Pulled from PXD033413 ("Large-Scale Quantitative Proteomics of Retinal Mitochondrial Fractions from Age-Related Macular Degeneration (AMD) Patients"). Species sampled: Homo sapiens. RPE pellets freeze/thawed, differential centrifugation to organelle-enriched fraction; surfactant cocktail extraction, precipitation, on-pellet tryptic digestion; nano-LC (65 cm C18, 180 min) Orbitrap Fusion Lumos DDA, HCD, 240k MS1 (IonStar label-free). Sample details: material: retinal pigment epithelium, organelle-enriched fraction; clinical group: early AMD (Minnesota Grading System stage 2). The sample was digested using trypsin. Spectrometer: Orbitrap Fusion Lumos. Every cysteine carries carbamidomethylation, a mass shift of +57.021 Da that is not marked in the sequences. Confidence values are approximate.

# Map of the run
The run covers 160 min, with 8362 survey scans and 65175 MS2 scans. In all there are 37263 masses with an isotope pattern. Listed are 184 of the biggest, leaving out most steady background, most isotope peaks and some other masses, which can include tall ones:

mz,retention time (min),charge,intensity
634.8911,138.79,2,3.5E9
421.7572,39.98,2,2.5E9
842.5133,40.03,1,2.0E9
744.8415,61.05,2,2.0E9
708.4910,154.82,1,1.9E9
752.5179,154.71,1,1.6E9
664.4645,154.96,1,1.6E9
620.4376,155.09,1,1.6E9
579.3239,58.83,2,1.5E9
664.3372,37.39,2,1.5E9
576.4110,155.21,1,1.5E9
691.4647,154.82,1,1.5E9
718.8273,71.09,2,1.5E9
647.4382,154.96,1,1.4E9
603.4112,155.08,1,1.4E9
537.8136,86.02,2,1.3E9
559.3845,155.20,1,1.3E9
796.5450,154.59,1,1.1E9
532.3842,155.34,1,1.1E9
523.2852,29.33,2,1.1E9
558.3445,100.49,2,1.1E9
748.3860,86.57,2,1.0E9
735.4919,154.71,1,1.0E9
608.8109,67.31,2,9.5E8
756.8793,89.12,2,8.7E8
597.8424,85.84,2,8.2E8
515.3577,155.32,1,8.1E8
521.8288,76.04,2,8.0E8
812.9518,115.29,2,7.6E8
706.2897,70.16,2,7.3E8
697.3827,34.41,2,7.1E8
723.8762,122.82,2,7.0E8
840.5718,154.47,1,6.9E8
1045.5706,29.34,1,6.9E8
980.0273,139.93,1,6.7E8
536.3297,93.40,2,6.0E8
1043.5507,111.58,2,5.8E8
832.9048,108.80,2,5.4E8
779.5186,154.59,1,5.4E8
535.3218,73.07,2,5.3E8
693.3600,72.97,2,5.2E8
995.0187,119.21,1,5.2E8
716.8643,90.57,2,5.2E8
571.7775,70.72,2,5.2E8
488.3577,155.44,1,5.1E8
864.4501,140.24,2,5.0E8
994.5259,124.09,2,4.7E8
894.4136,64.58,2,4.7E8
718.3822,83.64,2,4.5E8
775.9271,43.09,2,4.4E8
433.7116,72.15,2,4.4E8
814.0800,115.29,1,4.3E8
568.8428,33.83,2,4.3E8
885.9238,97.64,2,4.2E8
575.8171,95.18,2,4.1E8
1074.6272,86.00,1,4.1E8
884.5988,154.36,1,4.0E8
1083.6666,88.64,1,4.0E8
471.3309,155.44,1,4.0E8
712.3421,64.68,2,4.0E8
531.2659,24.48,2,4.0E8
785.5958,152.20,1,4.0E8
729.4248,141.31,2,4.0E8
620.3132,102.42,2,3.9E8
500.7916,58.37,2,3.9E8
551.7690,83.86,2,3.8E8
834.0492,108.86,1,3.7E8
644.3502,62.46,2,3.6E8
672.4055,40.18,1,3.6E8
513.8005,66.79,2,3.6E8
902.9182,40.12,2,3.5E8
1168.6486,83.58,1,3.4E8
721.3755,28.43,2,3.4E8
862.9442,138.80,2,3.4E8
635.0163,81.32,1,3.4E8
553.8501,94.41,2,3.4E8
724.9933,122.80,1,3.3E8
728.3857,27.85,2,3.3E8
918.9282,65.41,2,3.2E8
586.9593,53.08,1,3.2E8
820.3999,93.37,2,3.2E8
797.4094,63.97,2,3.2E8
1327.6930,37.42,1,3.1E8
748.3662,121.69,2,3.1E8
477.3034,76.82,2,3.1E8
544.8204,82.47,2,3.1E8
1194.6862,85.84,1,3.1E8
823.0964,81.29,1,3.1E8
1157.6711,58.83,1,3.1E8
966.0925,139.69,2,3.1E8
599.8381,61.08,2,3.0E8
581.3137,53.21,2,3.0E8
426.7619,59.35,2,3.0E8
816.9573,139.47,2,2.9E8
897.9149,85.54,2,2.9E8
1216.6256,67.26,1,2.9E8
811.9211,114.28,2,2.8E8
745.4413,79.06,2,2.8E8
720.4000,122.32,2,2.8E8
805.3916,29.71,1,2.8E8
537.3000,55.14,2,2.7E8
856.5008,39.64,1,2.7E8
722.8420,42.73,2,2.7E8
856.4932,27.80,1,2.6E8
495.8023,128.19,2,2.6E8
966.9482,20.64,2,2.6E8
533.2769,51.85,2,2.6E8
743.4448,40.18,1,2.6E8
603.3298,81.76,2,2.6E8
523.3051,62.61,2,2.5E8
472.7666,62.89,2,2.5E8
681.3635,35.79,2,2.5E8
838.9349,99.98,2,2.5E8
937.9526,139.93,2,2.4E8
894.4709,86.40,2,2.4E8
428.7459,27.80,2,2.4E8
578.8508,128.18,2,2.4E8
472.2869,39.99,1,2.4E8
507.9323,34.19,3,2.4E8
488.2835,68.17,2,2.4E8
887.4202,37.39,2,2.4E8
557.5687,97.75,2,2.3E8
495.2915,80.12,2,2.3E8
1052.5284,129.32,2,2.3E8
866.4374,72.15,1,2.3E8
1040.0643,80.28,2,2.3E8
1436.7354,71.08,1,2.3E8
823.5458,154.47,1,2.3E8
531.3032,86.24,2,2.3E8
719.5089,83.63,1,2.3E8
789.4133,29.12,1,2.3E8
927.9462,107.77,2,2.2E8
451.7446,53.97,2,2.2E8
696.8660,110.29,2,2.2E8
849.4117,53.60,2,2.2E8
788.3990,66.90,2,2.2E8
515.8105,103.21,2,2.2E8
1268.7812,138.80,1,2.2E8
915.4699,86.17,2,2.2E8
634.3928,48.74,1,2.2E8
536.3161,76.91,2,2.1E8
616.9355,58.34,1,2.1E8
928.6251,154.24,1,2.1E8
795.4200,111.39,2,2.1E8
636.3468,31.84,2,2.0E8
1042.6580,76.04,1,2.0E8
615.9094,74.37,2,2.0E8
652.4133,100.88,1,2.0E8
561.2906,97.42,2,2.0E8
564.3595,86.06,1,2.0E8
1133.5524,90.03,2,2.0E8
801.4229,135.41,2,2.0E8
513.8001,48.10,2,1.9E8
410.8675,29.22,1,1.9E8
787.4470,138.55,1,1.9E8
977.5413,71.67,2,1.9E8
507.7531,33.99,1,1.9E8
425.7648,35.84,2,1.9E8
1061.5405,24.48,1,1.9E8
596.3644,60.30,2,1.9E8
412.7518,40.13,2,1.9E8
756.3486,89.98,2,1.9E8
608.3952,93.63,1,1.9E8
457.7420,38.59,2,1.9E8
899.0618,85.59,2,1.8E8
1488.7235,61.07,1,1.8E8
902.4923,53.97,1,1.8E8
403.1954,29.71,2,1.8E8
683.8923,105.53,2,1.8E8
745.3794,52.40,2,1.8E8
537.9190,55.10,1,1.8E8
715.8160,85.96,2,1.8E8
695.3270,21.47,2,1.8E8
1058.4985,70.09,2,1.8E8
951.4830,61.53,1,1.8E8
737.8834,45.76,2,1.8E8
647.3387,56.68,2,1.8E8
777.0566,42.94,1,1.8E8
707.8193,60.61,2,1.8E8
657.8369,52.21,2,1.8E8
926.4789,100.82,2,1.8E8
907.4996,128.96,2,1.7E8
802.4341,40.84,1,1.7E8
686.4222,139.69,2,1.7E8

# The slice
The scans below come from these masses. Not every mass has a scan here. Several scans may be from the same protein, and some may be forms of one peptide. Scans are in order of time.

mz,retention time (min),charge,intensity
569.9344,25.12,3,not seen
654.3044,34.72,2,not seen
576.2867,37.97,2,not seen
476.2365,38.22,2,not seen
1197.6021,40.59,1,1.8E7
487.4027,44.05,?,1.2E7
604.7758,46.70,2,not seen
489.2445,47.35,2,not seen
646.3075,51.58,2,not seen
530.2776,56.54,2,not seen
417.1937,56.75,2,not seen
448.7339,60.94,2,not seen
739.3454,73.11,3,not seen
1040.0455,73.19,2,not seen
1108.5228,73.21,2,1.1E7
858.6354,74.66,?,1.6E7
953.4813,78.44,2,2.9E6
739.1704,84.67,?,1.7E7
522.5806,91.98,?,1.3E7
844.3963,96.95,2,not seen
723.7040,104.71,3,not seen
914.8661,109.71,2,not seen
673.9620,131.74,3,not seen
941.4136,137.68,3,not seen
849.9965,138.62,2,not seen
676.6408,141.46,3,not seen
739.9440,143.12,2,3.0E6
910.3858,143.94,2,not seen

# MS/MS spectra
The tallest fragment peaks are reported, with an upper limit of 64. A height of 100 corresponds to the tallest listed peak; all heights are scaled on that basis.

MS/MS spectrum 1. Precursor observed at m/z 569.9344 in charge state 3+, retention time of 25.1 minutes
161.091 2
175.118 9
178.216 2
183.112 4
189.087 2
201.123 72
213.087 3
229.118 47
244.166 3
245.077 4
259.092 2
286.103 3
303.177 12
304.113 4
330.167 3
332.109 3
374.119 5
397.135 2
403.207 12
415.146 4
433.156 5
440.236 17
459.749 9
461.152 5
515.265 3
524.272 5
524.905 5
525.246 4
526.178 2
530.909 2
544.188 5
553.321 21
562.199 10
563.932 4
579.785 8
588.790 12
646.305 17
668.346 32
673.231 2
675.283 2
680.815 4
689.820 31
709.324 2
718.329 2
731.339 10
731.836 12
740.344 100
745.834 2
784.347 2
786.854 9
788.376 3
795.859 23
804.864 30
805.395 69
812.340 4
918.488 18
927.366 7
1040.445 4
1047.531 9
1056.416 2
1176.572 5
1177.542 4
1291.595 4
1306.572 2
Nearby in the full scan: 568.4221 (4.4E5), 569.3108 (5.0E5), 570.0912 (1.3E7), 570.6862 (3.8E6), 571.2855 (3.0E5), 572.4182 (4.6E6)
Best hit: VETSDEEIHDLHQR (99%)
Ion assignments: 161.091 is internal TS-CO | 175.118 is y1 | 189.087 is internal TS | 201.123 is a2 | 229.118 is b2 | 245.077 is internal DE | 259.092 is internal EE | 286.103 is internal TSD-H2O | 303.177 is y2 | 304.113 is internal TSD | 330.167 is b3 | 332.109 is internal SDE | 374.119 is internal DEE | 403.207 is y6^2 | 433.156 is internal ETSD | 440.236 is y3 | 459.749 is y7^2 | 461.152 is internal SDEE | 515.265 is y8-H2O^2 | 524.272 is y8^2 | 553.321 is y4 | 563.932 is p-H2O^3 | 579.785 is y9-H2O^2 | 588.790 is y9^2 | 646.305 is y10^2 | 668.346 is y5 | 680.815 is y11-H2O^2 | 689.820 is y11^2 | 731.339 is y12-H2O^2 | 731.836 is y12-NH3^2 | 740.344 is y12^2 | 788.376 is y6-NH3 | 795.859 is y13-H2O^2 | 804.864 is y13^2 | 918.488 is y7 | 1040.445 is b9 | 1047.531 is y8 | 1176.572 is y9 | 1291.595 is y10

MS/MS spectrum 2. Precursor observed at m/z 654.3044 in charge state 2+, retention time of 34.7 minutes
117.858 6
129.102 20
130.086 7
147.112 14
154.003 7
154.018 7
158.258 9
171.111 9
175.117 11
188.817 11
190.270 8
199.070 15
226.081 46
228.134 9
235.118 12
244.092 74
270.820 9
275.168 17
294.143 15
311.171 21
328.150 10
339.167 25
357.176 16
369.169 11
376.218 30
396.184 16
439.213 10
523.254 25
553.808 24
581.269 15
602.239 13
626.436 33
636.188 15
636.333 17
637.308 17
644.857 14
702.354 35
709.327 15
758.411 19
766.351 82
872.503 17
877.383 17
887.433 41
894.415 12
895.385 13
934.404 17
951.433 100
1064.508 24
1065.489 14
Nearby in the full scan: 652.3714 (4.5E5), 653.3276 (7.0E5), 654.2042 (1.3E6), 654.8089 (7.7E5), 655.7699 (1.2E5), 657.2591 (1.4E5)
Best hit: ENLGQGWM(+15.99)TQK (99%)
Ion assignments: 129.102 is y1-H2O | 130.086 is y1-NH3 | 147.112 is y1 | 171.111 is internal LG | 226.081 is b2-H2O | 228.134 is internal NL | 244.092 is b2 | 275.168 is y2 | 339.167 is b3-H2O | 357.176 is b3 | 376.218 is y3 | 396.184 is b4-H2O | 523.254 is y4 | 581.269 is b6-H2O | 702.354 is y6-CH4SO | 709.327 is y5 | 766.351 is y6 | 877.383 is y7-NH3 | 887.433 is y8-CH4SO | 894.415 is y7 | 934.404 is y8-NH3 | 951.433 is y8 | 1064.508 is y9

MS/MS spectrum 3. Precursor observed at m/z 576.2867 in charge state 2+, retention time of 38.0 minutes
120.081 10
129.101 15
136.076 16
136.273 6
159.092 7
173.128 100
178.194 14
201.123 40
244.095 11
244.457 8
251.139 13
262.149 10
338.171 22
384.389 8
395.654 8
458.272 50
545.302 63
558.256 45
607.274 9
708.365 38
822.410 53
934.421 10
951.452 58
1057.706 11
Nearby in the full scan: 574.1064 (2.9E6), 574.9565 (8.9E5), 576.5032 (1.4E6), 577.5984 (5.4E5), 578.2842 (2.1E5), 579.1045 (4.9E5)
Best hit: SLENYSPVSR (99%)
Ion assignments: 136.076 is Imm-Y | 173.128 is a2 | 201.123 is b2 | 262.149 is y2 | 458.272 is y4 | 545.302 is y5 | 607.274 is b5 | 708.365 is y6 | 822.410 is y7 | 934.421 is y8-NH3 | 951.452 is y8

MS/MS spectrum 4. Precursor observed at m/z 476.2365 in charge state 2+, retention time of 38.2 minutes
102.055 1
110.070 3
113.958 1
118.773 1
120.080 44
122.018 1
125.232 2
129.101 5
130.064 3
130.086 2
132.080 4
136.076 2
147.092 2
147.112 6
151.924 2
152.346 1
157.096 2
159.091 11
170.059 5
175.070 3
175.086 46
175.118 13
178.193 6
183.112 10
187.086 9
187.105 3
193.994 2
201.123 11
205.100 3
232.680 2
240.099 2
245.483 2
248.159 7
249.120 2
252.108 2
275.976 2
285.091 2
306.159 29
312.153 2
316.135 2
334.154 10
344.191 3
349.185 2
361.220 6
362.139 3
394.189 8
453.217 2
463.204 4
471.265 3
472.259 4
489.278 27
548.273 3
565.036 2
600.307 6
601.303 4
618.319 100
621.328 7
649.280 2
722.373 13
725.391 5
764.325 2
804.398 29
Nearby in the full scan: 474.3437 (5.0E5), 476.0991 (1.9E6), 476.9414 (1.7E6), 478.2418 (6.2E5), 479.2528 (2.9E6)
Best hit: FWEQSVR (99%)
Ion assignments: 102.055 is Imm-E | 120.080 is Imm-F | 159.091 is Imm-W | 175.118 is y1 | 187.105 is internal SV | 306.159 is a2 | 334.154 is b2 | 344.191 is y3-NH3 | 361.220 is y3 | 394.189 is y6-NH3^2 | 471.265 is y4-H2O | 489.278 is y4 | 600.307 is y5-H2O | 618.319 is y5 | 804.398 is y6

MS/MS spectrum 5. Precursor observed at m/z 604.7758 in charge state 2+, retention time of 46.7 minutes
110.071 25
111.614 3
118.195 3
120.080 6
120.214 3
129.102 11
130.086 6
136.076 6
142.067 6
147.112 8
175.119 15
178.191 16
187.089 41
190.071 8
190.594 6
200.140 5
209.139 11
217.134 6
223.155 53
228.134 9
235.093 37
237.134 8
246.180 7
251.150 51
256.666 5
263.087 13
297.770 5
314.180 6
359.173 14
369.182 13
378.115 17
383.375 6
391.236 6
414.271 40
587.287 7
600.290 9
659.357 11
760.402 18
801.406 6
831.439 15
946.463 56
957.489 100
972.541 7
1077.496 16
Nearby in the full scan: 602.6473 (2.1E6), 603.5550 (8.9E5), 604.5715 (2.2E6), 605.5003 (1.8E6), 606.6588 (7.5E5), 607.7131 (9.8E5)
Best hit: MMDATNMPAVK (99%)
Ion assignments: 129.102 is y1-H2O | 130.086 is y1-NH3 | 147.112 is y1 | 235.093 is a2 | 246.180 is y2 | 263.087 is b2 | 378.115 is b3 | 414.271 is y4 | 659.357 is y6 | 760.402 is y7 | 831.439 is y8 | 946.463 is y9 | 1077.496 is y10

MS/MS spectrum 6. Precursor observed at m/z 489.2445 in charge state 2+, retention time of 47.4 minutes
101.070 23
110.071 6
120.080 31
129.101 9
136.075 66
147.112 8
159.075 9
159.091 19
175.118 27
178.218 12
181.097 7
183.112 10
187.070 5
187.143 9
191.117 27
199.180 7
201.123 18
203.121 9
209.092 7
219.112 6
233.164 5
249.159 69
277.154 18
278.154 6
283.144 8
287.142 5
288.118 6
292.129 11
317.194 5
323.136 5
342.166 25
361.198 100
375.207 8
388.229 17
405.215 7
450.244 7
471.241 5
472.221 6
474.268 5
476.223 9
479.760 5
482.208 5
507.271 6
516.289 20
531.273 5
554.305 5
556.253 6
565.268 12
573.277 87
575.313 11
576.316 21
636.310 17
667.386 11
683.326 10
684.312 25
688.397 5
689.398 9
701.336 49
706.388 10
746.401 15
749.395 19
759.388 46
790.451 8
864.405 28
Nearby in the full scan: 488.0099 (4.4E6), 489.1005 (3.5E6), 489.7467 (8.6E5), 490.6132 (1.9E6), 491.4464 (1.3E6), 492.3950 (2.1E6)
Best hit: LYQPDWR (99%)
Ion assignments: 101.070 is Imm-Q | 136.075 is Imm-Y | 159.091 is Imm-W | 175.118 is y1 | 249.159 is a2 | 277.154 is b2 | 287.142 is y4^2 | 292.129 is internal YQ | 342.166 is y5-H2O^2 | 361.198 is y2 | 405.215 is b3 | 476.223 is y3 | 556.253 is y4-NH3 | 573.277 is y4 | 683.326 is y5-H2O | 684.312 is y5-NH3 | 701.336 is y5 | 864.405 is y6

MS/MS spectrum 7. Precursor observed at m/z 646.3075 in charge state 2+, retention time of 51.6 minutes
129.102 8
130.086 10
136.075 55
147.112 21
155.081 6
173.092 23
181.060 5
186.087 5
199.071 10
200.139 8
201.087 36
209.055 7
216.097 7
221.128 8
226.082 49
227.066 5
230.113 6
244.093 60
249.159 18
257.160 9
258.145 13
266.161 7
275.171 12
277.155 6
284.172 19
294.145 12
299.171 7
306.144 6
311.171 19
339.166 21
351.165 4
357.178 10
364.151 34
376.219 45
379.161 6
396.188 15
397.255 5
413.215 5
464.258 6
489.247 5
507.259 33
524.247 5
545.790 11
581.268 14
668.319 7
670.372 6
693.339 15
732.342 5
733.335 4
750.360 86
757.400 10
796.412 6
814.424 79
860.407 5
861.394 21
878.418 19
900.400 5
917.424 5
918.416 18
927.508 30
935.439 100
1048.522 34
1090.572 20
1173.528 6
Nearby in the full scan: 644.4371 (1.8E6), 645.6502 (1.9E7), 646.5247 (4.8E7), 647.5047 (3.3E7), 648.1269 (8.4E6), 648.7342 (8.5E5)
Relative to scan 2, the neutral mass is about 15.99 Da lighter. Recurring here: that scan's b2, b3, y1, y2 and y3. Shifted by that mass: that scan's y4 to 507.259, y5 to 693.339, y6 to 750.360, y7 to 878.418, y8 to 935.439.
Best hit: ENLGQGWMTQK (99%)
Ion assignments: 129.102 is y1-H2O | 130.086 is y1-NH3 | 147.112 is y1 | 186.087 is internal GQ | 216.097 is a2 | 226.082 is b2-H2O | 227.066 is b2-NH3 | 230.113 is internal TQ | 244.093 is b2 | 257.160 is y2-H2O | 258.145 is y2-NH3 | 275.171 is y2 | 299.171 is internal LGQ | 339.166 is b3-H2O | 357.178 is b3 | 376.219 is y3 | 396.188 is b4-H2O | 413.215 is internal NLGQ | 489.247 is y4-H2O | 507.259 is y4 | 524.247 is b5-H2O | 581.268 is b6-H2O | 693.339 is y5 | 732.342 is y6-H2O | 733.335 is y6-NH3 | 750.360 is y6 | 860.407 is y7-H2O | 861.394 is y7-NH3 | 878.418 is y7 | 917.424 is y8-H2O | 918.416 is y8-NH3 | 935.439 is y8 | 1048.522 is y9
Probably mixed in: AEYLGSCLLHK, 2+, precursor 645.83. Ions: 201.087 is b2 | 284.172 is y2 | 364.151 is b3 | 397.255 is y3 | 670.372 is y5 | 757.400 is y6 | 814.424 is y7 | 927.508 is y8 | 1090.572 is y9

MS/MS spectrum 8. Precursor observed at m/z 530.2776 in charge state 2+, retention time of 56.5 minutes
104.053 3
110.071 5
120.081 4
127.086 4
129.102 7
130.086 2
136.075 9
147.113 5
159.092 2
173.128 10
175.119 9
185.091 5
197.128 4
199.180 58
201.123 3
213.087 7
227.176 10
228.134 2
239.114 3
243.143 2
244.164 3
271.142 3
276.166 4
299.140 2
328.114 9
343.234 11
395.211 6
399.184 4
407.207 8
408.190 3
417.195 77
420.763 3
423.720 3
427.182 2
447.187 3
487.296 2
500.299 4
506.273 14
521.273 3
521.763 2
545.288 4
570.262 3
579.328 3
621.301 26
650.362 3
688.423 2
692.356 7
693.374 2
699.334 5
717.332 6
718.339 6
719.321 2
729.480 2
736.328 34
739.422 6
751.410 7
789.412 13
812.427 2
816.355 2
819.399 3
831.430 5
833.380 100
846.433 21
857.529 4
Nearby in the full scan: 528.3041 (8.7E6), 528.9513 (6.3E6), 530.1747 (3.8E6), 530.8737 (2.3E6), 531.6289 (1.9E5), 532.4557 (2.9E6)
Best hit: LIPDDVMTR (99%)
Ion assignments: 104.053 is Imm-M | 175.119 is y1 | 185.091 is internal PD-CO | 199.180 is a2 | 213.087 is internal PD | 227.176 is b2 | 276.166 is y2 | 328.114 is internal PDD | 407.207 is y3 | 408.190 is y7-H2O^2 | 417.195 is y7^2 | 427.182 is internal PDDV | 447.187 is internal DVMT | 506.273 is y4 | 521.273 is p-H2O^2 | 521.763 is p-NH3^2 | 621.301 is y5 | 736.328 is y6 | 816.355 is y7-NH3 | 833.380 is y7
Probably mixed in: RPFVPAAMFEEHR, 3+, precursor 529.60. Ions: 500.299 is b4 | 570.262 is y4 | 717.332 is y5 | 739.422 is b7

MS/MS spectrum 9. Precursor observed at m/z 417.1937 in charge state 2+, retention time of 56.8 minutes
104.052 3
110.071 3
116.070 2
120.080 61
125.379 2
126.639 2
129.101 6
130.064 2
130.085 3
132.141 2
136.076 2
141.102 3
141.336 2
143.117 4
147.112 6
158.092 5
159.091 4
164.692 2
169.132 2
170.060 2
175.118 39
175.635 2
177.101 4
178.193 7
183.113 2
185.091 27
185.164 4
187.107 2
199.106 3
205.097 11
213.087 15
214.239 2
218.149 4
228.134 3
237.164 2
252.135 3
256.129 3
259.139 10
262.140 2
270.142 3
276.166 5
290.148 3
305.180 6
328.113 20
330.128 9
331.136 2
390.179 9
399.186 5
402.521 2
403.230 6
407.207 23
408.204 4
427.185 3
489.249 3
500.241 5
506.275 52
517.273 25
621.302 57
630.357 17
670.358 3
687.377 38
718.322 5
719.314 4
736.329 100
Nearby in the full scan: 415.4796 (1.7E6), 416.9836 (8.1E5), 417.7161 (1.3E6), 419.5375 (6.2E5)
Compared with scan 8, the neutral mass is about 226.17 Da lighter. The peaks in common include that scan's y1, y2, y3, y4, y5 and y6.
Best hit: PDDVMTR (99%)
Ion assignments: 104.052 is Imm-M | 158.092 is y1-NH3 | 175.118 is y1 | 185.091 is a2 | 213.087 is b2 | 259.139 is y2-NH3 | 276.166 is y2 | 328.113 is b3 | 330.128 is internal DDV | 390.179 is y3-NH3 | 399.186 is a4 | 407.207 is y3 | 427.185 is b4 | 489.249 is y4-NH3 | 506.275 is y4 | 621.302 is y5 | 718.322 is y6-H2O | 736.329 is y6

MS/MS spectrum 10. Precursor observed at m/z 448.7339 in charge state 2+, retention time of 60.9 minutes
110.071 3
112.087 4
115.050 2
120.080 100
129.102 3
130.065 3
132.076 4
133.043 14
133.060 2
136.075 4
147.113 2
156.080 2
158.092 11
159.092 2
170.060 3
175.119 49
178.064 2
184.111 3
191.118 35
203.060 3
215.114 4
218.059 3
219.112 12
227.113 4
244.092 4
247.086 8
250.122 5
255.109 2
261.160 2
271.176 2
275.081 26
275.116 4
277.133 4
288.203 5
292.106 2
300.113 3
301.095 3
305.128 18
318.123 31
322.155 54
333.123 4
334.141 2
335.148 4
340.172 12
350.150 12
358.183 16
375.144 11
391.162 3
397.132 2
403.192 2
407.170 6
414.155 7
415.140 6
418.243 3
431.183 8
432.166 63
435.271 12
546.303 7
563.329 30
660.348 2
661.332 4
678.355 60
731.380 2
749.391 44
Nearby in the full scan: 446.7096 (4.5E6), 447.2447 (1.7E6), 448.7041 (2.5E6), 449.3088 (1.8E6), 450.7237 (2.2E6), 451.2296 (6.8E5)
Best hit: FADQFLR (99%)
Ion assignments: 112.087 is Imm-R-NH3 | 120.080 is Imm-F | 158.092 is y1-NH3 | 175.119 is y1 | 191.118 is a2 | 219.112 is b2 | 244.092 is internal DQ | 261.160 is internal FL | 271.176 is y2-NH3 | 288.203 is y2 | 334.141 is b3 | 391.162 is internal DQF | 418.243 is y3-NH3 | 435.271 is y3 | 546.303 is y4-NH3 | 563.329 is y4 | 660.348 is y5-H2O | 661.332 is y5-NH3 | 678.355 is y5 | 731.380 is y6-H2O | 749.391 is y6

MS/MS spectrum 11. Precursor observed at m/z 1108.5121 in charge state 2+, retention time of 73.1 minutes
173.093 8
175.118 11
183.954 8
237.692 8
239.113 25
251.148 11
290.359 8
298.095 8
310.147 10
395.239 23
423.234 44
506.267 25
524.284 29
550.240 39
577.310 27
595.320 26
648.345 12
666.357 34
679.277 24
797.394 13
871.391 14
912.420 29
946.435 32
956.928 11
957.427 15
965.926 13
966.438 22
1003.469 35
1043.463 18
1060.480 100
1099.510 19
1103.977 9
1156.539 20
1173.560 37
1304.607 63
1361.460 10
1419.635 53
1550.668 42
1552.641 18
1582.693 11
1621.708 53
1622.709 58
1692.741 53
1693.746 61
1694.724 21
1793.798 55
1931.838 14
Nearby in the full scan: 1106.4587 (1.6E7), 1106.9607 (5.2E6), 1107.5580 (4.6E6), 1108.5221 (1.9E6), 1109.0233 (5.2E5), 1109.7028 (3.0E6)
Best hit: TAIHTAAMDMLGGPGIESQCR (99%)
Ion assignments: 173.093 is b2 | 175.118 is y1 | 239.113 is internal HT | 251.148 is internal IH | 395.239 is a4 | 423.234 is b4 | 506.267 is b5-H2O | 524.284 is b5 | 550.240 is y4 | 577.310 is b6-H2O | 595.320 is b6 | 648.345 is b7-H2O | 666.357 is b7 | 679.277 is y5 | 797.394 is b8 | 912.420 is b9 | 946.435 is y8 | 956.928 is y18-H2O^2 | 957.427 is y18-NH3^2 | 965.926 is y18^2 | 1003.469 is y9 | 1043.463 is b10 | 1060.480 is y10 | 1099.510 is p-H2O^2 | 1156.539 is b11 | 1173.560 is y11 | 1304.607 is y12 | 1419.635 is y13 | 1550.668 is y14 | 1621.708 is y15 | 1622.709 is y15+i | 1692.741 is y16 | 1693.746 is y16+i | 1793.798 is y17

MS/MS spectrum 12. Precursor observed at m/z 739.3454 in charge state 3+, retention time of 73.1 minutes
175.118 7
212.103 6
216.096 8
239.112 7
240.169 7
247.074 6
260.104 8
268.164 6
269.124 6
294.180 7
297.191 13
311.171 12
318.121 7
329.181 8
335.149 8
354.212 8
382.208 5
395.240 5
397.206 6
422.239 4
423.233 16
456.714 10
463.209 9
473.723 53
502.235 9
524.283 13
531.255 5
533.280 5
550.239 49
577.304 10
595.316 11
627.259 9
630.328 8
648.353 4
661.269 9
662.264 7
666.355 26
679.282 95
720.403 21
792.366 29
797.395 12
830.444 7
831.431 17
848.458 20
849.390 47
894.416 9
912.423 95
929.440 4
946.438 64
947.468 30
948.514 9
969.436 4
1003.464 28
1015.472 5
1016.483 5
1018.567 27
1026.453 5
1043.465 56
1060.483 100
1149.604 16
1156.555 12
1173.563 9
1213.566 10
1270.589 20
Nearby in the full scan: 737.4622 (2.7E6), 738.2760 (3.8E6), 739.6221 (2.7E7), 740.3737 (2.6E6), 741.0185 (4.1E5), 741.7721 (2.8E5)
Same neutral mass as scan 11, in a different charge state and at about the same time. Recurring here: scan 11's b11, y1, y4, y5, y8, y9, y10 and y11.
Best hit: TAIHTAAMDMLGGPGIESQCR (99%)
Ion assignments: 175.118 is y1 | 212.103 is internal GGP | 216.096 is internal SQ | 239.112 is internal HT | 247.074 is internal MD | 268.164 is b3-H2O | 269.124 is internal GGPG | 318.121 is y2-NH3 | 335.149 is y2 | 395.240 is a4 | 397.206 is internal PGIE | 423.233 is b4 | 456.714 is b9^2 | 463.209 is y3 | 473.723 is y8^2 | 502.235 is y9^2 | 524.283 is b5 | 550.239 is y4 | 577.304 is b6-H2O | 595.316 is b6 | 661.269 is y5-H2O | 666.355 is b7 | 679.282 is y5 | 792.366 is y6 | 797.395 is b8 | 849.390 is y7 | 894.416 is b9-H2O | 912.423 is b9 | 946.438 is y8 | 1003.464 is y9 | 1015.472 is a10 | 1016.483 is a10+i | 1043.465 is b10 | 1060.483 is y10 | 1156.555 is b11 | 1173.563 is y11 | 1213.566 is b12 | 1270.589 is b13
Probably mixed in: LSQMAVQGLQQFK, 2+, precursor 739.39. Ions: 294.180 is y2 | 329.181 is b3 | 422.239 is y3 | 531.255 is b5 | 630.328 is b6 | 720.403 is y6 | 848.458 is y7 | 1018.567 is y9 | 1149.604 is y10

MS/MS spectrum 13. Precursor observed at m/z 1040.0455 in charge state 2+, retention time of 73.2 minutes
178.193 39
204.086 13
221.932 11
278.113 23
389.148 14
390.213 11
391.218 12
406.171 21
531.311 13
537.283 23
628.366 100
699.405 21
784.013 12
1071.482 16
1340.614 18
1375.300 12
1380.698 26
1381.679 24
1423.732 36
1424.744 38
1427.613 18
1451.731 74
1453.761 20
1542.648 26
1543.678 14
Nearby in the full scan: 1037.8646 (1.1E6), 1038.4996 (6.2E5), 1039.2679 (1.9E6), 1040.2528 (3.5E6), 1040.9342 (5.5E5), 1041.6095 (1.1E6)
Best hit: SLRPEMENNPVLAPPSLSK (60%)
Ion assignments: 531.311 is y5 | 628.366 is y6 | 699.405 is y7 | 1071.482 is b9 | 1380.698 is b12 | 1423.732 is a13 | 1424.744 is a13+i | 1451.731 is b13

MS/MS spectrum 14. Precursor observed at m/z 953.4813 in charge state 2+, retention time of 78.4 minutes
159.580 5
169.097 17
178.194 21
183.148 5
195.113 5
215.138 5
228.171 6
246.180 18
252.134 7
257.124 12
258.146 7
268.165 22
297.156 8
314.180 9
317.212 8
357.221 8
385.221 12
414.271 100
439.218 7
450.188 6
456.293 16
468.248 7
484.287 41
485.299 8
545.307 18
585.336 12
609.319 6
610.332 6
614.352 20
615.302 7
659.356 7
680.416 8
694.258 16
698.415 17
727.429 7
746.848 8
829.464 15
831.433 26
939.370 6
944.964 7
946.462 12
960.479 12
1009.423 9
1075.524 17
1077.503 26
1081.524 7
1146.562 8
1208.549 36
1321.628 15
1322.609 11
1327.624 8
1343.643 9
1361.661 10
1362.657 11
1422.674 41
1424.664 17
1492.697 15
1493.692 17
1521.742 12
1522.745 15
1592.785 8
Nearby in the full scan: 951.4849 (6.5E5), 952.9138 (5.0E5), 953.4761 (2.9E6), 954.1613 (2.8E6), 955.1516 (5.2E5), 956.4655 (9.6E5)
Relative to scan 5, this peptide measures about 697.41 Da heavier. Recurring here: scan 5's y2, y4, y6, y8, y9 and y10. Moved by the same mass: scan 5's b3 to 1075.524 (b10 here).
Best hit: KGQAVTLMMDATNMPAVK (99%)
Ion assignments: 169.097 is b2-NH3 | 215.138 is internal TL | 228.171 is y2-H2O | 246.180 is y2 | 257.124 is internal GQA | 268.165 is internal PAV | 297.156 is b3-NH3 | 314.180 is b3 | 317.212 is y3 | 357.221 is a4 | 385.221 is b4 | 414.271 is y4 | 456.293 is a5 | 484.287 is b5 | 545.307 is y5 | 585.336 is b6 | 615.302 is b12-H2O^2 | 659.356 is y6 | 680.416 is b7-H2O | 698.415 is b7 | 746.848 is b14^2 | 829.464 is b8 | 831.433 is y8 | 944.964 is p-NH3^2 | 946.462 is y9 | 1075.524 is b10 | 1077.503 is y10 | 1146.562 is b11 | 1208.549 is y11 | 1321.628 is y12 | 1343.643 is b13-H2O | 1361.661 is b13 | 1362.657 is b13+i | 1422.674 is y13 | 1492.697 is b14 | 1493.692 is b14+i | 1521.742 is y14 | 1522.745 is y14+i | 1592.785 is y15

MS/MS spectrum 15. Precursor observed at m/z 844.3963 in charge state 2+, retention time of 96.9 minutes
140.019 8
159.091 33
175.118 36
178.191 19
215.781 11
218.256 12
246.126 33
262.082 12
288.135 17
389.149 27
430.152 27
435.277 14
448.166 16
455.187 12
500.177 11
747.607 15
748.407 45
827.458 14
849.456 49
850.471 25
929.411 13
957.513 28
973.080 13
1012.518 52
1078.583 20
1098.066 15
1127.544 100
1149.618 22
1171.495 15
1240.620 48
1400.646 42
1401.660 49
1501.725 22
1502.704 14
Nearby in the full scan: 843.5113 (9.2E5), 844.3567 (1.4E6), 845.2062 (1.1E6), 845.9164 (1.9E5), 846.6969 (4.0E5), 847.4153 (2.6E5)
Best hit: WTCIDYTGQQLFR (99%)
Ion assignments: 159.091 is Imm-W | 175.118 is y1 | 288.135 is b2 | 389.149 is internal CID | 430.152 is b3-H2O | 435.277 is y3 | 448.166 is b3 | 748.407 is y6 | 849.456 is y7 | 1012.518 is y8 | 1127.544 is y9 | 1240.620 is y10 | 1400.646 is y11 | 1401.660 is y11+i | 1501.725 is y12

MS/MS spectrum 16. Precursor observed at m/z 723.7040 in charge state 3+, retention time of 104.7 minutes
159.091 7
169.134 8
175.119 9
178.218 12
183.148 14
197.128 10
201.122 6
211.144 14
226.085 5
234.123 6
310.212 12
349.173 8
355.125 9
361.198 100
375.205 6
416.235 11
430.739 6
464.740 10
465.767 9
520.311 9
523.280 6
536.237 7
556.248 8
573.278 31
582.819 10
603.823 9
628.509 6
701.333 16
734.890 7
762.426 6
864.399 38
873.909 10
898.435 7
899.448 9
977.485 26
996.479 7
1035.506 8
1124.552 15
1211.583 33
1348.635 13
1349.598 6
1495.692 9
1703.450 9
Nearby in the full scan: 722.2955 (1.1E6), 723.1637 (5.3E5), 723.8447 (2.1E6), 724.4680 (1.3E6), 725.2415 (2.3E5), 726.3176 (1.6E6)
Relative to scan 6, the neutral mass is about 1191.62 Da heavier. The peaks in common include that scan's y1, y2, y4, y5 and y6.
Best hit: VPLLHNFHSFLYQPDWR (99%)
Ion assignments: 159.091 is Imm-W | 169.134 is a2 | 175.119 is y1 | 183.148 is internal PL-CO | 197.128 is b2 | 211.144 is internal PL | 310.212 is b3 | 361.198 is y2 | 523.280 is b9^2 | 536.237 is internal HNFH | 556.248 is y4-NH3 | 573.278 is y4 | 701.333 is y5 | 734.890 is b12^2 | 864.399 is y6 | 873.909 is y13^2 | 977.485 is y7 | 1124.552 is y8 | 1211.583 is y9 | 1348.635 is y10

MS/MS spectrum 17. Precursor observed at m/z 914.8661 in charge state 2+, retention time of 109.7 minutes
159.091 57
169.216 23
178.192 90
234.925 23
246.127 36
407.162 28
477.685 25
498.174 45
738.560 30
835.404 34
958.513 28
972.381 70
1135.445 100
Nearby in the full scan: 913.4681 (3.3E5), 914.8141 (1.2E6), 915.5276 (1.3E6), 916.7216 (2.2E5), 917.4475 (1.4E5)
Best hit: HCAEPFTEYWTCID (90%)
Ion assignments: 159.091 is Imm-W | 407.162 is y3 | 477.685 is b8-H2O^2 | 498.174 is b4 | 972.381 is b8 | 1135.445 is b9

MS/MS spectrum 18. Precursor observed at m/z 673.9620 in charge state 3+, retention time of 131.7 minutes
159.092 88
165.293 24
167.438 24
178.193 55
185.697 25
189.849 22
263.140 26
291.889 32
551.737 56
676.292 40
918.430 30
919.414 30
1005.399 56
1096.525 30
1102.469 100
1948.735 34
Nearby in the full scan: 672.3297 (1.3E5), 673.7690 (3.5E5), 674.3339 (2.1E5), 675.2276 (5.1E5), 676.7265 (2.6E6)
Best hit: (-17.03)-QFAPQSLYNMMGEAYMR (60%)
Ion assignments: 551.737 is y9^2 | 918.430 is b8 | 1102.469 is y9

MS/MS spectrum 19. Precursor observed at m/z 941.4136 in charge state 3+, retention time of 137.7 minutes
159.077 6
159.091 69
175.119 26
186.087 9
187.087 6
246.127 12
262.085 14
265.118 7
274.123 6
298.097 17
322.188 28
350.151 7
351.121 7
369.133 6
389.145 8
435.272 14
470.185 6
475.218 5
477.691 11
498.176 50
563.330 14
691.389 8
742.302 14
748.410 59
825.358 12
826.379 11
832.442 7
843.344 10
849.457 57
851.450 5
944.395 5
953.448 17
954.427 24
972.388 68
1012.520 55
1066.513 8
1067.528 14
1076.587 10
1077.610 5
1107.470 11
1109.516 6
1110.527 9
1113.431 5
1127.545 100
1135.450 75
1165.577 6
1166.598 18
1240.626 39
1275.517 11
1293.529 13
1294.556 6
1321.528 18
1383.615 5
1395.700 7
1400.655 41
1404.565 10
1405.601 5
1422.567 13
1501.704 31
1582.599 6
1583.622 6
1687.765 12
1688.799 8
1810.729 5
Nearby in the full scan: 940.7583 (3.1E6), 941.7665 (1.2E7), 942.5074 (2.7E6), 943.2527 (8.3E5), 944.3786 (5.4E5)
Compared with scan 17, this peptide measures about 993.50 Da heavier. Recurring here: scan 17's b4, b8 and b9. Shifted by that mass: scan 17's y3 to 1400.655 (y11 here).
Best hit: HCAEPFTEYWTCIDYTGQQLFR (99%)
Ion assignments: 159.077 is internal TG | 159.091 is Imm-W | 175.119 is y1 | 186.087 is internal GQ | 246.127 is internal CI-CO | 262.085 is internal TC | 265.118 is internal YT | 274.123 is internal CI | 298.097 is b2 | 322.188 is y2 | 350.151 is internal YW | 351.121 is b3-H2O | 369.133 is b3 | 435.272 is y3 | 475.218 is internal EPFT | 477.691 is b8-H2O^2 | 498.176 is b4 | 563.330 is y4 | 691.389 is y5 | 742.302 is b6 | 748.410 is y6 | 843.344 is b7 | 849.457 is y7 | 944.395 is a8 | 972.388 is b8 | 1012.520 is y8 | 1110.527 is y9-NH3 | 1127.545 is y9 | 1135.450 is b9 | 1240.626 is y10 | 1293.529 is a10 | 1321.528 is b10 | 1400.655 is y11 | 1404.565 is b11-H2O | 1422.567 is b11 | 1501.704 is y12 | 1582.599 is b12 | 1810.729 is b14

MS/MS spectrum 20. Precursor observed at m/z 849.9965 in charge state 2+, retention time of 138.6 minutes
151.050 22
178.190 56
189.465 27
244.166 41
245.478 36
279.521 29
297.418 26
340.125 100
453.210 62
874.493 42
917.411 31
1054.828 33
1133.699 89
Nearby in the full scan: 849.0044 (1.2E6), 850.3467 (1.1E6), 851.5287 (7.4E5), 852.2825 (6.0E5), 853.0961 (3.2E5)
Best hit: (-17.03)-QNGGLIPVHSLNLLLK (60%)
Ion assignments: 340.125 is b4 | 453.210 is b5 | 1133.699 is y10

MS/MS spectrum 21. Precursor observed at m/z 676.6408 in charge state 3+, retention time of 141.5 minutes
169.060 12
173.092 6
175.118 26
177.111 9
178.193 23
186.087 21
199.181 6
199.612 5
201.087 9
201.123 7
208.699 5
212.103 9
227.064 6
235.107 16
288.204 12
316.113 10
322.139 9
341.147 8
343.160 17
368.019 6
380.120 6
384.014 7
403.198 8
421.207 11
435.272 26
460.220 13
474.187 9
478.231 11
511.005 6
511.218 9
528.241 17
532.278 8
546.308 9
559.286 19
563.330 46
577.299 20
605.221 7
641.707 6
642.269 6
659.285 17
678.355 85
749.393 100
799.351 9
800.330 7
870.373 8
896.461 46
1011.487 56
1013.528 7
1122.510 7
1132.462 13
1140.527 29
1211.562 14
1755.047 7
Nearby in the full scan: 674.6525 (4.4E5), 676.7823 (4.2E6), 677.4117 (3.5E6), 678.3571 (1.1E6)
Against scan 10, the neutral mass is about 1131.45 Da heavier. Recurring here: that scan's y1, y2, y3, y4, y5 and y6.
Best hit: GQNDLMGTAEDFADQFLR (99%)
Ion assignments: 169.060 is b2-NH3 | 173.092 is internal TA | 175.118 is y1 | 186.087 is b2 | 201.087 is internal AE | 288.204 is y2 | 316.113 is internal AED | 343.160 is internal NDL | 403.198 is internal LMGT | 435.272 is y3 | 511.218 is b5-NH3 | 528.241 is b5 | 546.308 is y4-NH3 | 563.330 is y4 | 659.285 is b6 | 678.355 is y5 | 749.393 is y6 | 800.330 is b8-NH3 | 870.373 is b9-H2O | 896.461 is y7 | 1011.487 is y8 | 1122.510 is y9-H2O | 1132.462 is b11 | 1140.527 is y9 | 1211.562 is y10

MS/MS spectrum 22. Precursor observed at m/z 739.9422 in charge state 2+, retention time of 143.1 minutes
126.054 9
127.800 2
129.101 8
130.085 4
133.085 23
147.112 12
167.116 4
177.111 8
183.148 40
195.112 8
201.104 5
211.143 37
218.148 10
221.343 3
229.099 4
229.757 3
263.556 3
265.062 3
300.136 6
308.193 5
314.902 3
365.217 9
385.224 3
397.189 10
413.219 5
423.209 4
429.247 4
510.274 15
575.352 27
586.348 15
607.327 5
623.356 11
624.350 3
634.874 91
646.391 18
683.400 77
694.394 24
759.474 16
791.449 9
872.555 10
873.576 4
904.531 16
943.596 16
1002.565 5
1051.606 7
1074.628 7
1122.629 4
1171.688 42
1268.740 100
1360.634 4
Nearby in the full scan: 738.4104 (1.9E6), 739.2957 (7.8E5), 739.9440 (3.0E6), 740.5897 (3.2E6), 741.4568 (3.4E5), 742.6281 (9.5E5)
Best hit: IPPPMAIIAPLFAK (99%)
Ion assignments: 129.101 is y1-H2O | 130.085 is y1-NH3 | 147.112 is y1 | 167.116 is internal PP-CO | 183.148 is a2 | 195.112 is internal PP | 201.104 is internal PM-CO | 211.143 is b2 | 218.148 is y2 | 229.099 is internal PM | 300.136 is internal PMA | 308.193 is b3 | 365.217 is y3 | 397.189 is internal PPMA | 413.219 is internal PMAI | 429.247 is internal APLF | 510.274 is internal PPMAI | 575.352 is y5 | 586.348 is y11^2 | 607.327 is b6 | 623.356 is internal PPMAII | 634.874 is y12^2 | 646.391 is y6 | 683.400 is y13^2 | 759.474 is y7 | 872.555 is y8 | 904.531 is b9 | 943.596 is y9 | 1074.628 is y10 | 1171.688 is y11 | 1268.740 is y12

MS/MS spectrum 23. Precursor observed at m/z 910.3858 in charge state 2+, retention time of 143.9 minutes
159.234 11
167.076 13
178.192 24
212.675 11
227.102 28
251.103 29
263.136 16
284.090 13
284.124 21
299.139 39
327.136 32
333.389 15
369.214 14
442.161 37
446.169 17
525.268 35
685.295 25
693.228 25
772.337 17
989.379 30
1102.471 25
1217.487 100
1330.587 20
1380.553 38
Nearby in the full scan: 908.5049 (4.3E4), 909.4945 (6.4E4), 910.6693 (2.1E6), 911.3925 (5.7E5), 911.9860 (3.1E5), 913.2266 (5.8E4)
Best hit: no peptide assigned

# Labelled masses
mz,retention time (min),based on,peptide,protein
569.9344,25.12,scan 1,VETSDEEIHDLHQR,EPHX1
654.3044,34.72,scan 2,ENLGQGWM(+15.99)TQK,EPHX1
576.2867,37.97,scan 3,SLENYSPVSR,UQCRC2
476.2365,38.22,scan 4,FWEQSVR,GBA1
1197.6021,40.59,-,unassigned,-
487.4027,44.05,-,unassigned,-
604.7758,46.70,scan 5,MMDATNMPAVK,FDFT1
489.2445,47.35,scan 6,LYQPDWR,FDFT1
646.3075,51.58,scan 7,ENLGQGWMTQK,EPHX1
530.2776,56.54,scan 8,LIPDDVMTR,AK3
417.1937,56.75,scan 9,PDDVMTR,AK3
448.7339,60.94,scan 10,FADQFLR,SURF4
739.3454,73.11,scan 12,TAIHTAAMDMLGGPGIESQCR,HSDL2
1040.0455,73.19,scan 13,SLRPEMENNPVLAPPSLSK (uncertain),"IGF1R, if the peptide is right"
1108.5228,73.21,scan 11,TAIHTAAMDMLGGPGIESQCR,HSDL2
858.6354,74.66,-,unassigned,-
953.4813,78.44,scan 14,KGQAVTLMMDATNMPAVK,FDFT1
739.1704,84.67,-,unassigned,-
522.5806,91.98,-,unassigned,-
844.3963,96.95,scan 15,WTCIDYTGQQLFR,NDUFA8
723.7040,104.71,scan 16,VPLLHNFHSFLYQPDWR,FDFT1
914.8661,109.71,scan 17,HCAEPFTEYWTCID,NDUFA8
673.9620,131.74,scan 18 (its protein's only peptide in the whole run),(-17.03)-QFAPQSLYNMMGEAYMR (uncertain),"TMTC2, if the peptide is right (rests on one peptide)"
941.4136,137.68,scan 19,HCAEPFTEYWTCIDYTGQQLFR,NDUFA8
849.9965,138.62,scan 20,(-17.03)-QNGGLIPVHSLNLLLK (uncertain),"VPS13A, if the peptide is right"
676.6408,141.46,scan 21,GQNDLMGTAEDFADQFLR,SURF4
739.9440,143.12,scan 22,IPPPMAIIAPLFAK,RRH
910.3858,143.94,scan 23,unassigned,-

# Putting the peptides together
- Scans 1, 2 and 7: 2 peptides of Epoxide hydrolase 1 (EPHX1, P07099). These scans cover residues 53-66 and 376-386 of its 455 residues.
- Scans 5, 6, 14 and 16: 4 peptides of Squalene synthase (FDFT1, P37268). These scans cover residues 94-110 and 318-335 of its 417 residues.
- Scans 8 and 9: 2 peptides of GTP:AMP phosphotransferase AK3, mitochondrial (AK3, Q9UIJ7). These scans cover residues 65-73 of its 227 residues.
- Scans 10 and 21: 2 peptides of Surfeit locus protein 4 (SURF4, O15260). These scans cover residues 2-19 of its 269 residues.
- Scans 15, 17 and 19: 3 peptides of NADH dehydrogenase [ubiquinone] 1 alpha subcomplex subunit 8 (NDUFA8, P51970). These scans cover residues 77-98 of its 172 residues.